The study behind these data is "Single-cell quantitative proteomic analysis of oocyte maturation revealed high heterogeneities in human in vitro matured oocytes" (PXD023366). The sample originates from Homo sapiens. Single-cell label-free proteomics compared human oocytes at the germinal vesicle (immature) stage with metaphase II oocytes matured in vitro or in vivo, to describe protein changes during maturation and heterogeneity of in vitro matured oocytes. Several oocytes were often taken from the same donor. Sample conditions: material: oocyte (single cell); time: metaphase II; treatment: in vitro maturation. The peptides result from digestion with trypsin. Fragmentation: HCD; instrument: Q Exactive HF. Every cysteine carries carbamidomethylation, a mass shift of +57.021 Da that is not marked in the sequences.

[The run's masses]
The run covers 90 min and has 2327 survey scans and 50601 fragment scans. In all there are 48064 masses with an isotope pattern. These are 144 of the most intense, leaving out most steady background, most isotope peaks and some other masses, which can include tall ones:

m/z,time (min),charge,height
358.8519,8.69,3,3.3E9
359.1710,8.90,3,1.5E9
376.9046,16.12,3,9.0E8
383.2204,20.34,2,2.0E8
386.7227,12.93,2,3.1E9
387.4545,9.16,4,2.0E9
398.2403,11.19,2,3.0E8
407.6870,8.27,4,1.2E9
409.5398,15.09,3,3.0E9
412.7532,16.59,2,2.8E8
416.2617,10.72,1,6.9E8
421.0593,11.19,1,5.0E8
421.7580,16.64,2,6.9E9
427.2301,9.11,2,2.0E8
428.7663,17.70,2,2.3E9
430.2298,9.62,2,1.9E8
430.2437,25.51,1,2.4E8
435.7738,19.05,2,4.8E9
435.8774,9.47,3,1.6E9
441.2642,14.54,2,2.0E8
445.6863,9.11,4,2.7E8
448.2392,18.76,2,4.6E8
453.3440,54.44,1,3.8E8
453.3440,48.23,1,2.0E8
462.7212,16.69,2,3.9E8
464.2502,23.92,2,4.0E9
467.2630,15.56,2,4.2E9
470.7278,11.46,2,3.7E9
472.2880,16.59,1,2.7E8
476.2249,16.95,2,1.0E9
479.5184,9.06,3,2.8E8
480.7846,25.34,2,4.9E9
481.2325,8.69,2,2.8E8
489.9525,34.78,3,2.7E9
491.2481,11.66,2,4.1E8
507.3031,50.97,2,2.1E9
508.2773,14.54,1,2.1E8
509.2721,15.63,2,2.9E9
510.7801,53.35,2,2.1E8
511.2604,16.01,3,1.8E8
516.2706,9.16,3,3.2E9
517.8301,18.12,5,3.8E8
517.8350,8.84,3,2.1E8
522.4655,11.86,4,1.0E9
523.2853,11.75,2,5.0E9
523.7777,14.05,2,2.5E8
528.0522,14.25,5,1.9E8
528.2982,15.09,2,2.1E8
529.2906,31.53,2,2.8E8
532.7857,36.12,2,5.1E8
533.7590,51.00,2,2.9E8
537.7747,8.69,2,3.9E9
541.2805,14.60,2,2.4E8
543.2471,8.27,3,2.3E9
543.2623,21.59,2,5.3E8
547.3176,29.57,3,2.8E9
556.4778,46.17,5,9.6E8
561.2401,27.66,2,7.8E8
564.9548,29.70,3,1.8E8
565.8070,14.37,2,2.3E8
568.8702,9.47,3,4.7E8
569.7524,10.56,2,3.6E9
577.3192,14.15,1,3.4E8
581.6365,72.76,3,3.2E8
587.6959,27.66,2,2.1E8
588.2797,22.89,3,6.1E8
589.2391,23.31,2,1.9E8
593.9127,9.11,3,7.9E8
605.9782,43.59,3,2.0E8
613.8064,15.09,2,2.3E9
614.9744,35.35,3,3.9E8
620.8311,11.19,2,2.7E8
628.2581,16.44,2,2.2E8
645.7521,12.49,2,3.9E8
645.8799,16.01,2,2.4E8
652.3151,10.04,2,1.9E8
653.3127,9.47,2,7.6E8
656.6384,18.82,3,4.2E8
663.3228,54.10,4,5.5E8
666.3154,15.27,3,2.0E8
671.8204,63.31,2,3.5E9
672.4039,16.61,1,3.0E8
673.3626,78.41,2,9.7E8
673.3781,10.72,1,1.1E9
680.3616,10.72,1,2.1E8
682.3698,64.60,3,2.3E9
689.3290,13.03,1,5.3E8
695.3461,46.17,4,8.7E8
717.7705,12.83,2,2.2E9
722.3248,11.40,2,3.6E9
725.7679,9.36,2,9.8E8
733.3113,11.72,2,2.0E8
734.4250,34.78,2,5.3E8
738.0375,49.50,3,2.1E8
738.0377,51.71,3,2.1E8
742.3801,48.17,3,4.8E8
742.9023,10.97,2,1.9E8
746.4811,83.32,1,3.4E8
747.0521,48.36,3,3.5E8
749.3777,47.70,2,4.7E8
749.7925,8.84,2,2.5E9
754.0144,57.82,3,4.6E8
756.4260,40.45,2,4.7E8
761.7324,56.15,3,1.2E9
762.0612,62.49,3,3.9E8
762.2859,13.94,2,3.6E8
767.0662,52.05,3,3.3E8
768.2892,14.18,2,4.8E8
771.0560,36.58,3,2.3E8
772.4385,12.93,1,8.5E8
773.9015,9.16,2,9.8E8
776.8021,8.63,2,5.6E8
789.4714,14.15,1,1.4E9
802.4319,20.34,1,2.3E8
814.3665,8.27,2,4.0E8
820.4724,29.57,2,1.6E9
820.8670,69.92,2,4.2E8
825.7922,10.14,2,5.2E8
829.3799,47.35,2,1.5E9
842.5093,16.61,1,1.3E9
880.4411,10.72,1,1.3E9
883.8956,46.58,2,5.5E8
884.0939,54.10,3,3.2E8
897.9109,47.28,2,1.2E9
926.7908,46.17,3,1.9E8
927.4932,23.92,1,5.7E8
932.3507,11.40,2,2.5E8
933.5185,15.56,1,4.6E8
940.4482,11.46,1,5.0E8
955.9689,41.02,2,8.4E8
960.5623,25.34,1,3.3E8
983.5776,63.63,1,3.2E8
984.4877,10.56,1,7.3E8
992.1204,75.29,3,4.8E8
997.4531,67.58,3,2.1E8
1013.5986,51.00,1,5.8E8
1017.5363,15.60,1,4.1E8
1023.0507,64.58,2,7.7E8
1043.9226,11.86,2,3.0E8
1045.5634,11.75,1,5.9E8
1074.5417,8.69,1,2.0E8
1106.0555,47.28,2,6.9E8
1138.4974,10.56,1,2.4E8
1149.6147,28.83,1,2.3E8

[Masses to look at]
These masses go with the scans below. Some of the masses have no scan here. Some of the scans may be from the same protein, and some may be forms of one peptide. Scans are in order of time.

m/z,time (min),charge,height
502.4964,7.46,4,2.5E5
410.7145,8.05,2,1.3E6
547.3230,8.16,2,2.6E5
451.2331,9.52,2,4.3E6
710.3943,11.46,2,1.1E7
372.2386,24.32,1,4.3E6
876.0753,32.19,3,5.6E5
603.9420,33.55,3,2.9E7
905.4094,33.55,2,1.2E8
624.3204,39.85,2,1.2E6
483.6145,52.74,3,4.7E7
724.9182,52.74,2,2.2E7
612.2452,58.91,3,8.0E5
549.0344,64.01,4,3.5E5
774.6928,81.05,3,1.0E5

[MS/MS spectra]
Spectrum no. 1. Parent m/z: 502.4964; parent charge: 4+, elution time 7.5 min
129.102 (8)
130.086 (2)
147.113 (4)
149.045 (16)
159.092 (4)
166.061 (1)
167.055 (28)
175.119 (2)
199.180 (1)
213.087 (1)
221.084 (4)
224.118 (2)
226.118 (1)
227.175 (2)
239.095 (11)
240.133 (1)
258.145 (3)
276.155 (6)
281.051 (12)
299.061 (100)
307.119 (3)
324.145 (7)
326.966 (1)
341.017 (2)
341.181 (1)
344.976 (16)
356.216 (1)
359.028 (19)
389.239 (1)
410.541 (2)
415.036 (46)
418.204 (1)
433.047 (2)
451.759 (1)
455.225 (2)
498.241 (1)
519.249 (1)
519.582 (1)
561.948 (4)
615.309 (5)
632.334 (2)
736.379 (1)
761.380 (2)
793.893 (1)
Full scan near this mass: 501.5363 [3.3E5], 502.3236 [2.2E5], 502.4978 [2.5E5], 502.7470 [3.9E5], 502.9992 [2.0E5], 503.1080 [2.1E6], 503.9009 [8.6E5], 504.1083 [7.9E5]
Best candidate: DVQMLQDAISKMDPTDAK selected as M+1 0.35; or FFKLSEM(+15.99)EAYLENIEK 0.35
The evidence is split between these peptides.
Source protein: Hsp90 co-chaperone Cdc37 (CDC37, Q16543), if the peptide is right
Assigned peaks (top candidate):
129.102  y(1)-H2O
130.086  y(1)-NH3
147.113  y(1)
615.309  b(11)++

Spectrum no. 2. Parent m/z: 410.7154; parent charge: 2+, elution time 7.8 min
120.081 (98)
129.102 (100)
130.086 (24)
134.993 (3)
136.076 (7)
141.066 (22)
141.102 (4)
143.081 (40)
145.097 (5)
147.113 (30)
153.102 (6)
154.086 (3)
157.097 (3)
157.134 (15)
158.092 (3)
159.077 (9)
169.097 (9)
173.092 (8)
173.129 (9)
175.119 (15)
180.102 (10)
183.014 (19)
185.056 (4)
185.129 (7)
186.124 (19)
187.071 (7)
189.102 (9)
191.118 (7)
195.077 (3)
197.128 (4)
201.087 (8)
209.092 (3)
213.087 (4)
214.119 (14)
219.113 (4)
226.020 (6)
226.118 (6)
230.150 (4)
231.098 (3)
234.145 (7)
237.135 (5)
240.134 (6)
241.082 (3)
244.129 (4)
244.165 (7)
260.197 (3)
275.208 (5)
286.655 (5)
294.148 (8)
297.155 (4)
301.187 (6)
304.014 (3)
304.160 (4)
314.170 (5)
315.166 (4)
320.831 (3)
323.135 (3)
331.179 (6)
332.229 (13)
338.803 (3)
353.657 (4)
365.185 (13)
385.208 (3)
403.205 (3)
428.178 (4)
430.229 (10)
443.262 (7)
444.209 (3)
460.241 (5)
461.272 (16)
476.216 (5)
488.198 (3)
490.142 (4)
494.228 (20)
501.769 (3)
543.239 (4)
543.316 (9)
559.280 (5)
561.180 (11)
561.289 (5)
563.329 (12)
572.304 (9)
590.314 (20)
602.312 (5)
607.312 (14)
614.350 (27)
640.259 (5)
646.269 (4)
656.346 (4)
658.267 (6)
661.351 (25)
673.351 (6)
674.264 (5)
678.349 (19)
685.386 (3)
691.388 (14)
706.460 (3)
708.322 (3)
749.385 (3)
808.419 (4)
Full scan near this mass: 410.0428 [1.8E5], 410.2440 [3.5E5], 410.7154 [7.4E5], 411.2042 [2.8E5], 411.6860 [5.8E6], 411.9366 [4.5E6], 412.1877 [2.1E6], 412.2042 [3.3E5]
Best candidate: AAALEAM(+15.99)K 0.99
Source protein: Stress-induced-phosphoprotein 1 (STIP1, P31948)
Assigned peaks:
129.102  y(1)-H2O
130.086  y(1)-NH3
143.081  b(2)
147.113  y(1)
186.124  a(3)
214.119  b(3)
230.150  y(2)-CH4SO
294.148  y(2)
301.187  y(3)-CH4SO
304.160  y(5)++
314.170  int ALE
365.185  y(3)
385.208  int AALE
430.229  y(4)-CH4SO
476.216  y(4)-H2O
494.228  y(4)
543.316  y(5)-CH4SO
607.312  y(5)
614.350  y(6)-CH4SO
678.349  y(6)
685.386  y(7)-CH4SO
749.385  y(7)

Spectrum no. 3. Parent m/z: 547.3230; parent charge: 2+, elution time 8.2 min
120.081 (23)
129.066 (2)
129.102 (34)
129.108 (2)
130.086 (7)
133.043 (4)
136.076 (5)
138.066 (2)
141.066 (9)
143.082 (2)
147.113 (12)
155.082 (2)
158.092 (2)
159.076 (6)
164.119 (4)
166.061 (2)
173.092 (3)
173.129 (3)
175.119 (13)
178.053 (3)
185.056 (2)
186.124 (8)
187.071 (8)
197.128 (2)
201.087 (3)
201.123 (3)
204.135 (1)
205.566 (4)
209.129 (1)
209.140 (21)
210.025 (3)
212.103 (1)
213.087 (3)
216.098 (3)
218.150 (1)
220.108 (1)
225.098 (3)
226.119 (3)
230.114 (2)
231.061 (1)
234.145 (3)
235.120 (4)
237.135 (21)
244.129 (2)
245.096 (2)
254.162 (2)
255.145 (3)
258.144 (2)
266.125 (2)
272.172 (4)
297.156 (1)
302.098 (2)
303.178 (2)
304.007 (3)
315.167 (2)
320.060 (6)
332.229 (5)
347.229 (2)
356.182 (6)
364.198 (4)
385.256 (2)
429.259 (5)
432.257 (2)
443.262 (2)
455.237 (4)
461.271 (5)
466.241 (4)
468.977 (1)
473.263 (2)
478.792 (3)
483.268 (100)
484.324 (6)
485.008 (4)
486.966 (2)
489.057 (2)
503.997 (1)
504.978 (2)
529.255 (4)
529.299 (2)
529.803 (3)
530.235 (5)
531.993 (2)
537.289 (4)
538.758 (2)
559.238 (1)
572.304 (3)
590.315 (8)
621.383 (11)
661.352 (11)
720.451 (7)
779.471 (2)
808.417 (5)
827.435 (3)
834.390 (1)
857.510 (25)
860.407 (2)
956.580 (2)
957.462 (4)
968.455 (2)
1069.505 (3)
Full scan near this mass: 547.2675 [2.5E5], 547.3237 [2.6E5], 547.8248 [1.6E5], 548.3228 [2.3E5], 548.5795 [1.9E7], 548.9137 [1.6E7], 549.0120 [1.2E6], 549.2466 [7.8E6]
Best candidate: HVHVHVLPR 0.99
Source protein: Bis(5'-adenosyl)-triphosphatase (FHIT, P49789)
Assigned peaks:
158.092  y(1)-NH3
175.119  y(1)
209.140  a(2)
237.135  b(2)
254.162  y(2)-H2O
255.145  y(2)-NH3
272.172  y(2)
356.182  b(3)-H2O
385.256  y(3)
429.259  y(7)++
473.263  b(4)
478.792  y(8)++
484.324  y(4)
621.383  y(5)
720.451  y(6)
857.510  y(7)
956.580  y(8)

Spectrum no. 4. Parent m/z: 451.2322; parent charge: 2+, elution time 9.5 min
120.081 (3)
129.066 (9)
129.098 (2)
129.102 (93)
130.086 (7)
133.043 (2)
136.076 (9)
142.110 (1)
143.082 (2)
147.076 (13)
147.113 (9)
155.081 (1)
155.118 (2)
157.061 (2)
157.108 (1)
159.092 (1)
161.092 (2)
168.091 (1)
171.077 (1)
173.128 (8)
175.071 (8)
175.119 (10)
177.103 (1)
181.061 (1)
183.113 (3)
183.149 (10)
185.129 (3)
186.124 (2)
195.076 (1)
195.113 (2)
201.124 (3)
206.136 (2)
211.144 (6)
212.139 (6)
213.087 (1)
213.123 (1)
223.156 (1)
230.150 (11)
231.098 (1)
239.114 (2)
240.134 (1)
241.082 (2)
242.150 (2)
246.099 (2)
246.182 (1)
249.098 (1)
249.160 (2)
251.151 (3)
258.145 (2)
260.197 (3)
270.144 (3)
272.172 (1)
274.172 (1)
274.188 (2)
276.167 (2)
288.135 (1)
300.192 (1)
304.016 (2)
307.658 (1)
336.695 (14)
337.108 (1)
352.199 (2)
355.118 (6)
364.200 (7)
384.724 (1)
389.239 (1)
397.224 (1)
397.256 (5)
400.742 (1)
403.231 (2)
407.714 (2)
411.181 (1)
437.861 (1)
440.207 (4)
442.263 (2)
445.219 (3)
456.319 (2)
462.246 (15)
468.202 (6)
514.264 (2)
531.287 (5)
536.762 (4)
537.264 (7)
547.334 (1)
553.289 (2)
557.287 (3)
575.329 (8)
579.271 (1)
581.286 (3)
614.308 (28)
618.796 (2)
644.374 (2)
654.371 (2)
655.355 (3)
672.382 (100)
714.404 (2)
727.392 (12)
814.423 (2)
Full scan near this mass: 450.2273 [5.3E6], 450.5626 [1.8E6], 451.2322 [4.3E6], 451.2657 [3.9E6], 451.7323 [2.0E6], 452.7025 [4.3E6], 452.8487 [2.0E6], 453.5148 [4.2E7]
Best candidate: SSLGCHLK 0.99
Source protein: Arginase-2, mitochondrial (ARG2, P78540)
Assigned peaks:
129.102  y(1)-H2O
130.086  y(1)-NH3
133.043  immonium C(cam)
147.076  a(2)
147.113  y(1)
157.061  b(2)-H2O
175.071  b(2)
260.197  y(2)
270.144  b(3)-H2O
307.658  y(5)++
364.200  y(6)++
397.256  y(3)
407.714  y(7)++
557.287  y(4)
614.308  y(5)
727.392  y(6)
814.423  y(7)

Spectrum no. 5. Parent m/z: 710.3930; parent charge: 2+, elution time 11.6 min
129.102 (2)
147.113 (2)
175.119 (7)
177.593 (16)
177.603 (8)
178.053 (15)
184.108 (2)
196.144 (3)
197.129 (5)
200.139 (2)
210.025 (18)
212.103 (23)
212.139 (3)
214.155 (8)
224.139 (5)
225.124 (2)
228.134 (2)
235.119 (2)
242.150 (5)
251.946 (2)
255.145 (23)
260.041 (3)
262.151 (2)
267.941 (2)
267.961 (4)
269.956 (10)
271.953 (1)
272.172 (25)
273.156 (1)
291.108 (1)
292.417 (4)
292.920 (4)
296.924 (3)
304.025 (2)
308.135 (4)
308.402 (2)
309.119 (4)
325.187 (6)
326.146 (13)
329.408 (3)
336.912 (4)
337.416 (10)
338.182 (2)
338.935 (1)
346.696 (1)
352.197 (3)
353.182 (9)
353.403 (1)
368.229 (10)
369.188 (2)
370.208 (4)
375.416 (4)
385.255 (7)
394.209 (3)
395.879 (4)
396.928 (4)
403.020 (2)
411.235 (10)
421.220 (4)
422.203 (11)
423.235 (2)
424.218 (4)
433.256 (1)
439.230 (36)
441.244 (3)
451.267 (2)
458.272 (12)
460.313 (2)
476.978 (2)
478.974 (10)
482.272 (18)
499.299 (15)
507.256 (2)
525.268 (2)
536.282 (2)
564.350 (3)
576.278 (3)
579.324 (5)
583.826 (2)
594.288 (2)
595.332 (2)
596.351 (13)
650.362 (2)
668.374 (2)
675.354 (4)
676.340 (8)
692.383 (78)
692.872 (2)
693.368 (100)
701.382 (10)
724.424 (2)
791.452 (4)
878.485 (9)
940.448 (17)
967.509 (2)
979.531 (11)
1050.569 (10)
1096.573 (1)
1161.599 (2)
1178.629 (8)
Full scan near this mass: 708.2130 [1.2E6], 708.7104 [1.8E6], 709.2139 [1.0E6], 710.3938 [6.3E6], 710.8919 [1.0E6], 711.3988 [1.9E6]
Best candidate: QLQATSVPHPVSR 0.99
Source protein: Aurora kinase A (AURKA, O14965)
Assigned peaks:
175.119  y(1)
214.155  a(2)
224.139  b(2)-H2O
225.124  b(2)-NH3
242.150  b(2)
262.151  y(2)
338.182  y(6)-NH3++
346.696  y(6)++
352.197  b(3)-H2O
353.182  b(3)-NH3
370.208  b(3)
421.220  int SVPH
423.235  b(4)-H2O
424.218  b(4)-NH3
441.244  b(4)
458.272  y(4)
525.268  b(5)-NH3
595.332  y(5)
675.354  y(6)-NH3
692.383  y(6)
701.382  parent-H2O++
791.452  y(7)
878.485  y(8)
979.531  y(9)
1050.569  y(10)
1161.599  y(11)-NH3
1178.629  y(11)

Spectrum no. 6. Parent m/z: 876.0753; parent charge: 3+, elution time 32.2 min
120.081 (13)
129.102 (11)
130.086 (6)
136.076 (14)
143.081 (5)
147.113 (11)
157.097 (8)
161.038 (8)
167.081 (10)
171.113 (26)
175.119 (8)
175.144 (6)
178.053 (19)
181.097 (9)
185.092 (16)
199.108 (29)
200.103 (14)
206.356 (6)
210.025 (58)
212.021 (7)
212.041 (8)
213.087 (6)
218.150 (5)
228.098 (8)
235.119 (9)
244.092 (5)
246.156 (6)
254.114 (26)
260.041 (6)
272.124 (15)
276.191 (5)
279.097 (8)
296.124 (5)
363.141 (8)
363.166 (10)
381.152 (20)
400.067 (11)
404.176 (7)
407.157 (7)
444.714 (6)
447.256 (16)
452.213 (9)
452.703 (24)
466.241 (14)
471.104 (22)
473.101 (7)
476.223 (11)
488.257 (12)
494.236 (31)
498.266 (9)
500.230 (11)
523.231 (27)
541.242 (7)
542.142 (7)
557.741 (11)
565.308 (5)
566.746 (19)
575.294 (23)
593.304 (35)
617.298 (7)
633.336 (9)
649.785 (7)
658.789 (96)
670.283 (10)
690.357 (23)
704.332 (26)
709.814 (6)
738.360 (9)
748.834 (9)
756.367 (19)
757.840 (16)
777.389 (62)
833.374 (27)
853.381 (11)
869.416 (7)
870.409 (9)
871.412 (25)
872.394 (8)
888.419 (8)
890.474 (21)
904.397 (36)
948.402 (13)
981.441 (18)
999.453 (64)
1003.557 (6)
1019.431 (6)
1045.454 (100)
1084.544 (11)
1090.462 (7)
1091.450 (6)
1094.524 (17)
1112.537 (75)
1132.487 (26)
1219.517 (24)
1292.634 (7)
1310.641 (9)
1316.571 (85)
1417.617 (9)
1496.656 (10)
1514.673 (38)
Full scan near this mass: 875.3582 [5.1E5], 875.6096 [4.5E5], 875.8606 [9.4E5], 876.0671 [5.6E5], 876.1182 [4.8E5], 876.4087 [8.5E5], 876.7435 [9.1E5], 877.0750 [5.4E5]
Best candidate: EGGHIVYDQLPTPSSPDESENQAR 0.99
Source protein: Arginase-2, mitochondrial (ARG2, P78540)
Assigned peaks:
136.076  immonium Y
157.097  int PS-CO
167.081  int PS-H2O
171.113  int PT-CO
175.119  y(1)
181.097  int PT-H2O
185.092  int PS
199.108  int PT
200.103  int QA
213.087  int PD
244.092  b(3)
246.156  y(2)
254.114  int PSS-H2O
272.124  int PSS
279.097  int YD
363.141  b(4)-H2O
381.152  b(4)
407.157  int YDQ
466.241  a(5)
476.223  b(5)-H2O
488.257  y(4)
494.236  b(5)
500.230  b(9)++
523.231  y(9)++
557.741  y(10)-H2O++
565.308  a(6)
566.746  y(10)++
575.294  b(6)-H2O
593.304  b(6)
617.298  y(5)
649.785  y(12)-H2O++
658.789  y(12)++
704.332  y(6)
738.360  b(7)-H2O
748.834  y(14)-H2O++
756.367  b(7)
757.840  y(14)++
833.374  y(7)
853.381  b(8)-H2O
888.419  b(17)-H2O++
948.402  y(8)
981.441  b(9)-H2O
999.453  b(9)
1045.454  y(9)
1084.544  a(10)
1094.524  b(10)-H2O
1112.537  b(10)
1132.487  y(10)
1219.517  y(11)
1292.634  b(12)-H2O
1310.641  b(12)
1316.571  y(12)
1417.617  y(13)
1496.656  y(14)-H2O
1514.673  y(14)

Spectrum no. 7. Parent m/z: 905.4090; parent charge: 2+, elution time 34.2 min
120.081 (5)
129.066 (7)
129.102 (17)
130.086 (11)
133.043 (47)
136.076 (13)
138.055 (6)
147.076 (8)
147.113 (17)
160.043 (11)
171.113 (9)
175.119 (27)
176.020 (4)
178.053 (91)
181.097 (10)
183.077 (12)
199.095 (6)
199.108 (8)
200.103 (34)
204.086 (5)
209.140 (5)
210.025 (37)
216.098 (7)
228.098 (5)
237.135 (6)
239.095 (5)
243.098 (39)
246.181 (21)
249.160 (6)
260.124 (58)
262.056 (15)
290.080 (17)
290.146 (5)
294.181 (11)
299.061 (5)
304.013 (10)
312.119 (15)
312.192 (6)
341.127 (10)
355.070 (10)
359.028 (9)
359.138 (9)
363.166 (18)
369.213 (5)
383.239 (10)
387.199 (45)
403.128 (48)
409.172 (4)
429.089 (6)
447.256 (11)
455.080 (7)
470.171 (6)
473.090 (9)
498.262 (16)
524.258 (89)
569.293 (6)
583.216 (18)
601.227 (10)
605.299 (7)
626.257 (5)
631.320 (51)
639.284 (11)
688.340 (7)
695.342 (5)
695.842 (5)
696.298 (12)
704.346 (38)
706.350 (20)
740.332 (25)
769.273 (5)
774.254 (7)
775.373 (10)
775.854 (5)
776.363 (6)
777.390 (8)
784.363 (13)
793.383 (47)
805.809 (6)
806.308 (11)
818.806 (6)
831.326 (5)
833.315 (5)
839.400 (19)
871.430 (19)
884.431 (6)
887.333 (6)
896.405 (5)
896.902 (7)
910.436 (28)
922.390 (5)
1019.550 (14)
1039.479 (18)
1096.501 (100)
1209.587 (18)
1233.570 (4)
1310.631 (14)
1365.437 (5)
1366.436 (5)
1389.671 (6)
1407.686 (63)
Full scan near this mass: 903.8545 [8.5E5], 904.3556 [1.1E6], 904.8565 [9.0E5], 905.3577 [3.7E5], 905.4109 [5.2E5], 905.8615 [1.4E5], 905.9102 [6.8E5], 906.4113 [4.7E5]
Best candidate: (+42.01)-AECPTLGEAVTDHPDR 0.99
Source protein: T-cell leukemia/lymphoma protein 1A (TCL1A, P56279)
Assigned peaks:
133.043  immonium C(cam)
171.113  int LG
175.119  y(1)
181.097  int PT-H2O
199.108  int PT
243.098  b(2)
290.080  int EC
290.146  y(2)
294.181  int PTL-H2O
312.192  int PTL
341.127  int CPT-H2O
359.138  int CPT
369.213  int PTLG
387.199  y(3)
403.128  b(3)
524.258  y(4)
569.293  int PTLGEA
583.216  b(5)-H2O
601.227  b(5)
605.299  y(11)++
639.284  y(5)
695.342  y(13)-H2O++
695.842  y(13)-H2O++ isotope
696.298  b(6)-H2O
704.346  y(13)++
740.332  y(6)
775.854  y(14)-NH3++
784.363  y(14)++
839.400  y(7)
896.405  parent-H2O++
896.902  parent-NH3++
910.436  y(8)
1039.479  y(9)
1096.501  y(10)
1209.587  y(11)
1310.631  y(12)
1389.671  y(13)-H2O
1407.686  y(13)

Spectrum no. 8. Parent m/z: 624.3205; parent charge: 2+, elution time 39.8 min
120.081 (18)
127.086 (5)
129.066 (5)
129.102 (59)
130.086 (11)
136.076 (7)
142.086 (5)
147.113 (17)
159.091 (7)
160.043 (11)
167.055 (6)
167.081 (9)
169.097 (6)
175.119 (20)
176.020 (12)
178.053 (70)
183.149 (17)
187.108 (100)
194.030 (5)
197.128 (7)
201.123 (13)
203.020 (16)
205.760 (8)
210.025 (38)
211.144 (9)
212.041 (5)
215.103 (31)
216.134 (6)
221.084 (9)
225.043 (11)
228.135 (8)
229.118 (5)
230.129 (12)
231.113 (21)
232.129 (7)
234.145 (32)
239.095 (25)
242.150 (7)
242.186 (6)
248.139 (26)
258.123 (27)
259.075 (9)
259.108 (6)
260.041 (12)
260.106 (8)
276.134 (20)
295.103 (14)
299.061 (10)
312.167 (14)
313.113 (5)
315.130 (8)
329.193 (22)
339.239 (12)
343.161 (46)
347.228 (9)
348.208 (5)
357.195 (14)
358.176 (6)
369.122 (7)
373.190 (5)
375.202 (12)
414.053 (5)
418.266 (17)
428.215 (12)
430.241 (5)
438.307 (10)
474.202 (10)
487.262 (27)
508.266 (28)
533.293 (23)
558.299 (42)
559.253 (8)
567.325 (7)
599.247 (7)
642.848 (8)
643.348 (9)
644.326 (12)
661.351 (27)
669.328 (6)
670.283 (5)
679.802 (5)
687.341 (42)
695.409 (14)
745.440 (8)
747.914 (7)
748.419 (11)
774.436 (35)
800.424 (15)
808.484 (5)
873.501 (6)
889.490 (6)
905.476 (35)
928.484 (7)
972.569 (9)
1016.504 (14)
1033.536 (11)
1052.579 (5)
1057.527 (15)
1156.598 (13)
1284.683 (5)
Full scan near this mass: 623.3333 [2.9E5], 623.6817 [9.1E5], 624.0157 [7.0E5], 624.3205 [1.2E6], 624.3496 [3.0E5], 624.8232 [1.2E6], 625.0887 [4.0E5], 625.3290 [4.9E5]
Best candidate: DVQMLQDAISK 0.99
Source protein: Hsp90 co-chaperone Cdc37 (CDC37, Q16543)
Assigned peaks:
129.102  y(1)-H2O
130.086  y(1)-NH3
147.113  y(1)
187.108  a(2)
215.103  b(2)
216.134  y(2)-H2O
234.145  y(2)
315.130  int QDA
343.161  b(3)
347.228  y(3)
373.190  int QML
418.266  y(4)
428.215  int LQDA
474.202  b(4)
508.266  y(9)-H2O++
533.293  y(5)
644.326  y(6)-NH3
661.351  y(6)
774.436  y(7)
905.476  y(8)
1016.504  y(9)-NH3
1033.536  y(9)
Looks chimeric with: QFVPIKVEQIEAGTPGR [z=3] - y(1) 175.119, b(2) 276.134, y(3) 329.193, b(3) 375.202, y(4) 430.241, y(5) 487.262, y(6) 558.299, y(7) 687.341, y(8) 800.424, y(9) 928.484, y(10) 1057.527, y(11) 1156.598, y(12) 1284.683

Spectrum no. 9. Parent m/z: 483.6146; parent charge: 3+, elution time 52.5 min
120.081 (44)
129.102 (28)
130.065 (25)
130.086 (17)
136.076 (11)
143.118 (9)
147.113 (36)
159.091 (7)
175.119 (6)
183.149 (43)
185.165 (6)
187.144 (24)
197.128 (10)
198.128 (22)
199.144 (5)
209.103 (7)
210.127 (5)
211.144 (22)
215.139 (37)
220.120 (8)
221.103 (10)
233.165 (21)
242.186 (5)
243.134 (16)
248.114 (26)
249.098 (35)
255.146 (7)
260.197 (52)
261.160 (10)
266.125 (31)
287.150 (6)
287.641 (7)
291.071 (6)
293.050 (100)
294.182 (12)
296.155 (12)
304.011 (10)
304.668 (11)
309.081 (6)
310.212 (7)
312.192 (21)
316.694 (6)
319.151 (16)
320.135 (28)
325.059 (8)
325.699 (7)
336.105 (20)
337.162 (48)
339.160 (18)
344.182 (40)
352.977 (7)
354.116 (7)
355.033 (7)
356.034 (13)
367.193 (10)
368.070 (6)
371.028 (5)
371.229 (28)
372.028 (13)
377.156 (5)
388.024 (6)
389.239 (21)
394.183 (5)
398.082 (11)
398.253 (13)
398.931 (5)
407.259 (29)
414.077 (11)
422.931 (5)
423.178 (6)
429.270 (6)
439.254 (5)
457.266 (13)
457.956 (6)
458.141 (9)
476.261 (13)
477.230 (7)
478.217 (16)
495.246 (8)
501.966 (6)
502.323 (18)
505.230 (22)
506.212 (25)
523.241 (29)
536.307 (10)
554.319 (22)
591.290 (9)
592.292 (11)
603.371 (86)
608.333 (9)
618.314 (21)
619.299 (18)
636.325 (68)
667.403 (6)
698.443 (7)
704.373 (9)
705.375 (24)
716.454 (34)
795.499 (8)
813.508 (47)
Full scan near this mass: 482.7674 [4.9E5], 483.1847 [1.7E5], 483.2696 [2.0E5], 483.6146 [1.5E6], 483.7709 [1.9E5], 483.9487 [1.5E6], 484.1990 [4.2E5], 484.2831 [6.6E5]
Best candidate: QHAWLPLTIEIK 0.99
Source protein: T-cell leukemia/lymphoma protein 1A (TCL1A, P56279)
Assigned peaks:
129.102  y(1)-H2O
130.086  y(1)-NH3
147.113  y(1)
159.091  immonium W
183.149  int LP-CO
187.144  int LT-CO
197.128  int LT-H2O
209.103  int HA
211.144  int LP
215.139  int LT
242.186  y(2)-H2O
243.134  int IE
248.114  b(2)-H2O
249.098  b(2)-NH3
260.197  y(2)
266.125  b(2)
294.182  int PLT-H2O
312.192  int PLT
319.151  b(3)-H2O
320.135  b(3)-NH3
337.162  b(3)
344.182  int TIE
367.193  b(6)++
371.229  y(3)-H2O
389.239  y(3)
398.253  y(7)-H2O++
407.259  y(7)++
457.266  int LTIE
495.246  a(4)
502.323  y(4)
505.230  b(4)-H2O
506.212  b(4)-NH3
523.241  b(4)
554.319  int PLTIE
603.371  y(5)
608.333  a(5)
618.314  b(5)-H2O
619.299  b(5)-NH3
636.325  b(5)
667.403  int PLTIEI
698.443  y(6)-H2O
716.454  y(6)
795.499  y(7)-H2O
813.508  y(7)

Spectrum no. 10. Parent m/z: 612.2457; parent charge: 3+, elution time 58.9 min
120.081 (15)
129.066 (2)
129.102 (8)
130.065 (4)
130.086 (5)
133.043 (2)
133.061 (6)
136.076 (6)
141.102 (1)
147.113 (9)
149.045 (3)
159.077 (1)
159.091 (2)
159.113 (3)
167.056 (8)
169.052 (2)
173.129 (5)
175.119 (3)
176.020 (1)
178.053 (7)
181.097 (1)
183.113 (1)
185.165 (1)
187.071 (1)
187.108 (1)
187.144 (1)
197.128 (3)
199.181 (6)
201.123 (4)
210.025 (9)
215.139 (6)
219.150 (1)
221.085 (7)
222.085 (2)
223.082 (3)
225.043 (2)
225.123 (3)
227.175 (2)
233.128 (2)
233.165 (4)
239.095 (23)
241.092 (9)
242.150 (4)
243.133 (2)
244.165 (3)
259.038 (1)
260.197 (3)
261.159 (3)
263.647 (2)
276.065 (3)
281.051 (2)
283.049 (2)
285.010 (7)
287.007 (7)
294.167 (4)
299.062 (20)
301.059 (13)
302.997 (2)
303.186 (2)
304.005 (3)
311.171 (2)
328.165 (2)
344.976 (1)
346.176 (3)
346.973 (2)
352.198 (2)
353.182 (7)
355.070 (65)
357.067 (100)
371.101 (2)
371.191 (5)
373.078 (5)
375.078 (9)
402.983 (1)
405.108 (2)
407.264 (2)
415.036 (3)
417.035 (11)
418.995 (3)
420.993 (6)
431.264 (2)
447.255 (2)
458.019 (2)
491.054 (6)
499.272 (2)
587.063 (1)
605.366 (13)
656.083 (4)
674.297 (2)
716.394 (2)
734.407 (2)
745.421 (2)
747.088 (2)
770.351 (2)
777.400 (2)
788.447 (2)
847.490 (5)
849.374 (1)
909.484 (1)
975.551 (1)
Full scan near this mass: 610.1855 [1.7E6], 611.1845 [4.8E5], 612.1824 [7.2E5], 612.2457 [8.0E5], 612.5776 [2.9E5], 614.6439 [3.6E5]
Best candidate: DCEECIQLEPTFIK and an iron(III) ion in place of three protons (+52.911 Da), position not fixed by the fragments 0.40
Source protein: Stress-induced-phosphoprotein 1 (STIP1, P31948), if the peptide is right
Assigned peaks:
120.081  immonium F
129.102  y(1)-H2O
130.086  y(1)-NH3
133.043  immonium C(cam)
147.113  y(1)
260.197  y(2)
276.065  b(2)
303.186  y(5)++
407.264  y(3)
458.019  b(3)
587.063  b(4)
605.366  y(5)
716.394  y(6)-H2O
734.407  y(6)
747.088  b(5)
847.490  y(7)
975.551  y(8)

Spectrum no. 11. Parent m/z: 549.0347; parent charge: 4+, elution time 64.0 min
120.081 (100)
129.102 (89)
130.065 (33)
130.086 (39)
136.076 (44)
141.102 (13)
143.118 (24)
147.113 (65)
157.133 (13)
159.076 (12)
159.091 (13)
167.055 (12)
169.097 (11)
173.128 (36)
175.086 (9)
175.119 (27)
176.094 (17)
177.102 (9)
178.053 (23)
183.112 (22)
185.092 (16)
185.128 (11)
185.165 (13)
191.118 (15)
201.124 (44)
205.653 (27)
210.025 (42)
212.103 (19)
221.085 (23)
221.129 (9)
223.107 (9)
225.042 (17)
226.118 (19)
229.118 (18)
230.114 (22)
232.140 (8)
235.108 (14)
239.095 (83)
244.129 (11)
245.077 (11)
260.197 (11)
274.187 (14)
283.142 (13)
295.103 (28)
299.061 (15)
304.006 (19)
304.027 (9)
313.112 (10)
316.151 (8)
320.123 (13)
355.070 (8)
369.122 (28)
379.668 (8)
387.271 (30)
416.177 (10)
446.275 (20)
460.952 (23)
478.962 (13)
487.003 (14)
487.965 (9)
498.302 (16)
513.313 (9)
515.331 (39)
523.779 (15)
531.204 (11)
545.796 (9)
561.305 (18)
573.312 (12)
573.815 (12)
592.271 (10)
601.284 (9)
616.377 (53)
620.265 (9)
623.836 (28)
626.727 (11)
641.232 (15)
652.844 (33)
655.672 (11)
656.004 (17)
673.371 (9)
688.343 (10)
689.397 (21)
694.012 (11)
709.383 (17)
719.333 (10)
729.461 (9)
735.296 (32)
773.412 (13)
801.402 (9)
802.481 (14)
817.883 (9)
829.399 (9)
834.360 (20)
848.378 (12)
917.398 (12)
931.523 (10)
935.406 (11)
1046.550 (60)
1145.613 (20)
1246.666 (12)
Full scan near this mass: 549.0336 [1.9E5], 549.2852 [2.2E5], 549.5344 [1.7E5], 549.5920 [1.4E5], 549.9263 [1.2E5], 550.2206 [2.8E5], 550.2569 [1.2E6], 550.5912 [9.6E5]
Best candidate: IDGDKDGFVTVDELKDWIK 0.99
Source protein: Calumenin (CALU, O43852)
Assigned peaks:
120.081  immonium F
129.102  y(1)-H2O
130.086  y(1)-NH3
147.113  y(1)
159.091  immonium W
201.124  a(2)
229.118  b(2)
260.197  y(2)
316.151  int TVD
320.123  int DGF
416.177  b(8)-NH3++
446.275  y(3)
523.779  y(8)++
561.305  y(4)
573.312  y(9)++
573.815  y(9)++ isotope
623.836  y(10)++
655.672  y(17)+++
656.004  y(17)+++ isotope
673.371  y(11)++
689.397  y(5)
694.012  y(18)+++
802.481  y(6)
848.378  b(8)
931.523  y(7)
1046.550  y(8)
1145.613  y(9)
1246.666  y(10)

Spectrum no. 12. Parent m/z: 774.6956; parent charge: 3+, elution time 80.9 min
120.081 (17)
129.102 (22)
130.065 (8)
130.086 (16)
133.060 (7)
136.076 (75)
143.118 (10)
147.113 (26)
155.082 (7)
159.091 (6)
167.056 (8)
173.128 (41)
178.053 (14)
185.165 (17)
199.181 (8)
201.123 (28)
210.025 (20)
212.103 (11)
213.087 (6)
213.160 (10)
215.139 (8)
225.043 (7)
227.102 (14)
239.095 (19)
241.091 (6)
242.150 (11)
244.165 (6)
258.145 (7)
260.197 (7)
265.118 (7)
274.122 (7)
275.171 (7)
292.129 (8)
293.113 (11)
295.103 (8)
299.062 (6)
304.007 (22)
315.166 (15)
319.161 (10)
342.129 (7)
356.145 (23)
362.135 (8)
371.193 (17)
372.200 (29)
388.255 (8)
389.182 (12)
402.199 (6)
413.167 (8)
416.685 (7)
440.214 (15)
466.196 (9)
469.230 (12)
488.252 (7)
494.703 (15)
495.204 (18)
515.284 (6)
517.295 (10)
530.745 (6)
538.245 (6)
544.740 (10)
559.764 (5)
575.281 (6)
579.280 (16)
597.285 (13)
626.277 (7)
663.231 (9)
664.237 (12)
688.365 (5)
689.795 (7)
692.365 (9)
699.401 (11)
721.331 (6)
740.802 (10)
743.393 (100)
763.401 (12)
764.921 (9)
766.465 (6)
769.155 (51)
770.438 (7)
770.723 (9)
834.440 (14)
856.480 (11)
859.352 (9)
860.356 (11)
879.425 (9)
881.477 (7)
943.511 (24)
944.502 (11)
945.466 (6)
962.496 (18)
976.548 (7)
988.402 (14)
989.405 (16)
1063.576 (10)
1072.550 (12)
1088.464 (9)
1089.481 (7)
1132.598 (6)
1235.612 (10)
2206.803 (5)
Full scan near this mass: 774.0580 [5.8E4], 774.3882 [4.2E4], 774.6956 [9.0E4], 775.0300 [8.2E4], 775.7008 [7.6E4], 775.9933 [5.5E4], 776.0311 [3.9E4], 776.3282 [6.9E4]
Best candidate: LGPGGLDPVEVYESLPEELQK and an iron(III) ion in place of three protons (+52.911 Da), position not fixed by the fragments 0.90
Source protein: Hsp90 co-chaperone Cdc37 (CDC37, Q16543)
Assigned peaks:
129.102  y(1)-H2O
130.086  y(1)-NH3
136.076  immonium Y
143.118  a(2)
147.113  y(1)
212.103  int GPG
258.145  y(2)-NH3
275.171  y(2)
356.145  int PEE
371.193  int ELQ
372.200  y(6)++
388.255  y(3)
469.230  int LPEE
517.295  y(4)
597.285  int PEELQ
663.231  b(7)
743.393  y(6)
856.480  y(7)
859.352  b(9)
943.511  y(8)
988.402  b(10)
989.405  b(10) isotope
1072.550  y(9)
1235.612  y(10)

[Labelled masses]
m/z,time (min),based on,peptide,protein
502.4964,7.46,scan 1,DVQMLQDAISKMDPTDAK selected as M+1 (only a guess),"CDC37, if the peptide is right"
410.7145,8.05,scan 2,AAALEAM(+15.99)K,STIP1
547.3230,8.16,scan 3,HVHVHVLPR,FHIT
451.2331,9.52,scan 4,SSLGCHLK,ARG2
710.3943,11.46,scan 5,QLQATSVPHPVSR,AURKA
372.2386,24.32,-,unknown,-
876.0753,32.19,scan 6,EGGHIVYDQLPTPSSPDESENQAR,ARG2
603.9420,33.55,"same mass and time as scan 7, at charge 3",(+42.01)-AECPTLGEAVTDHPDR,TCL1A
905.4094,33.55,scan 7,(+42.01)-AECPTLGEAVTDHPDR,TCL1A
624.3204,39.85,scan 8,DVQMLQDAISK,CDC37
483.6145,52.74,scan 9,QHAWLPLTIEIK,TCL1A
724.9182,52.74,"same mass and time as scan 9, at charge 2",QHAWLPLTIEIK,TCL1A
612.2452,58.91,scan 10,"DCEECIQLEPTFIK and an iron(III) ion in place of three protons (+52.911 Da), position not fixed by the fragments (only a guess)","STIP1, if the peptide is right"
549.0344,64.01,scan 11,IDGDKDGFVTVDELKDWIK,CALU
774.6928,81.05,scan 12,"LGPGGLDPVEVYESLPEELQK, carrying an iron(III) ion in place of three protons (+52.911 Da) at an undetermined site",CDC37

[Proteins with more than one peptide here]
- Scans 4 and 6: 2 peptides of Arginase-2, mitochondrial (ARG2, P78540). These scans cover residues 59-66 and 328-351 of its 354 residues.
- Scans 7 and 9: 2 peptides of T-cell leukemia/lymphoma protein 1A (TCL1A, P56279). These scans cover residues 2-17 and 31-42 of its 114 residues.
- Scans 8 and 12: 2 peptides of Hsp90 co-chaperone Cdc37 (CDC37, Q16543). These scans cover residues 287-307 and 313-323 of its 378 residues. Scan 1 may belong here too.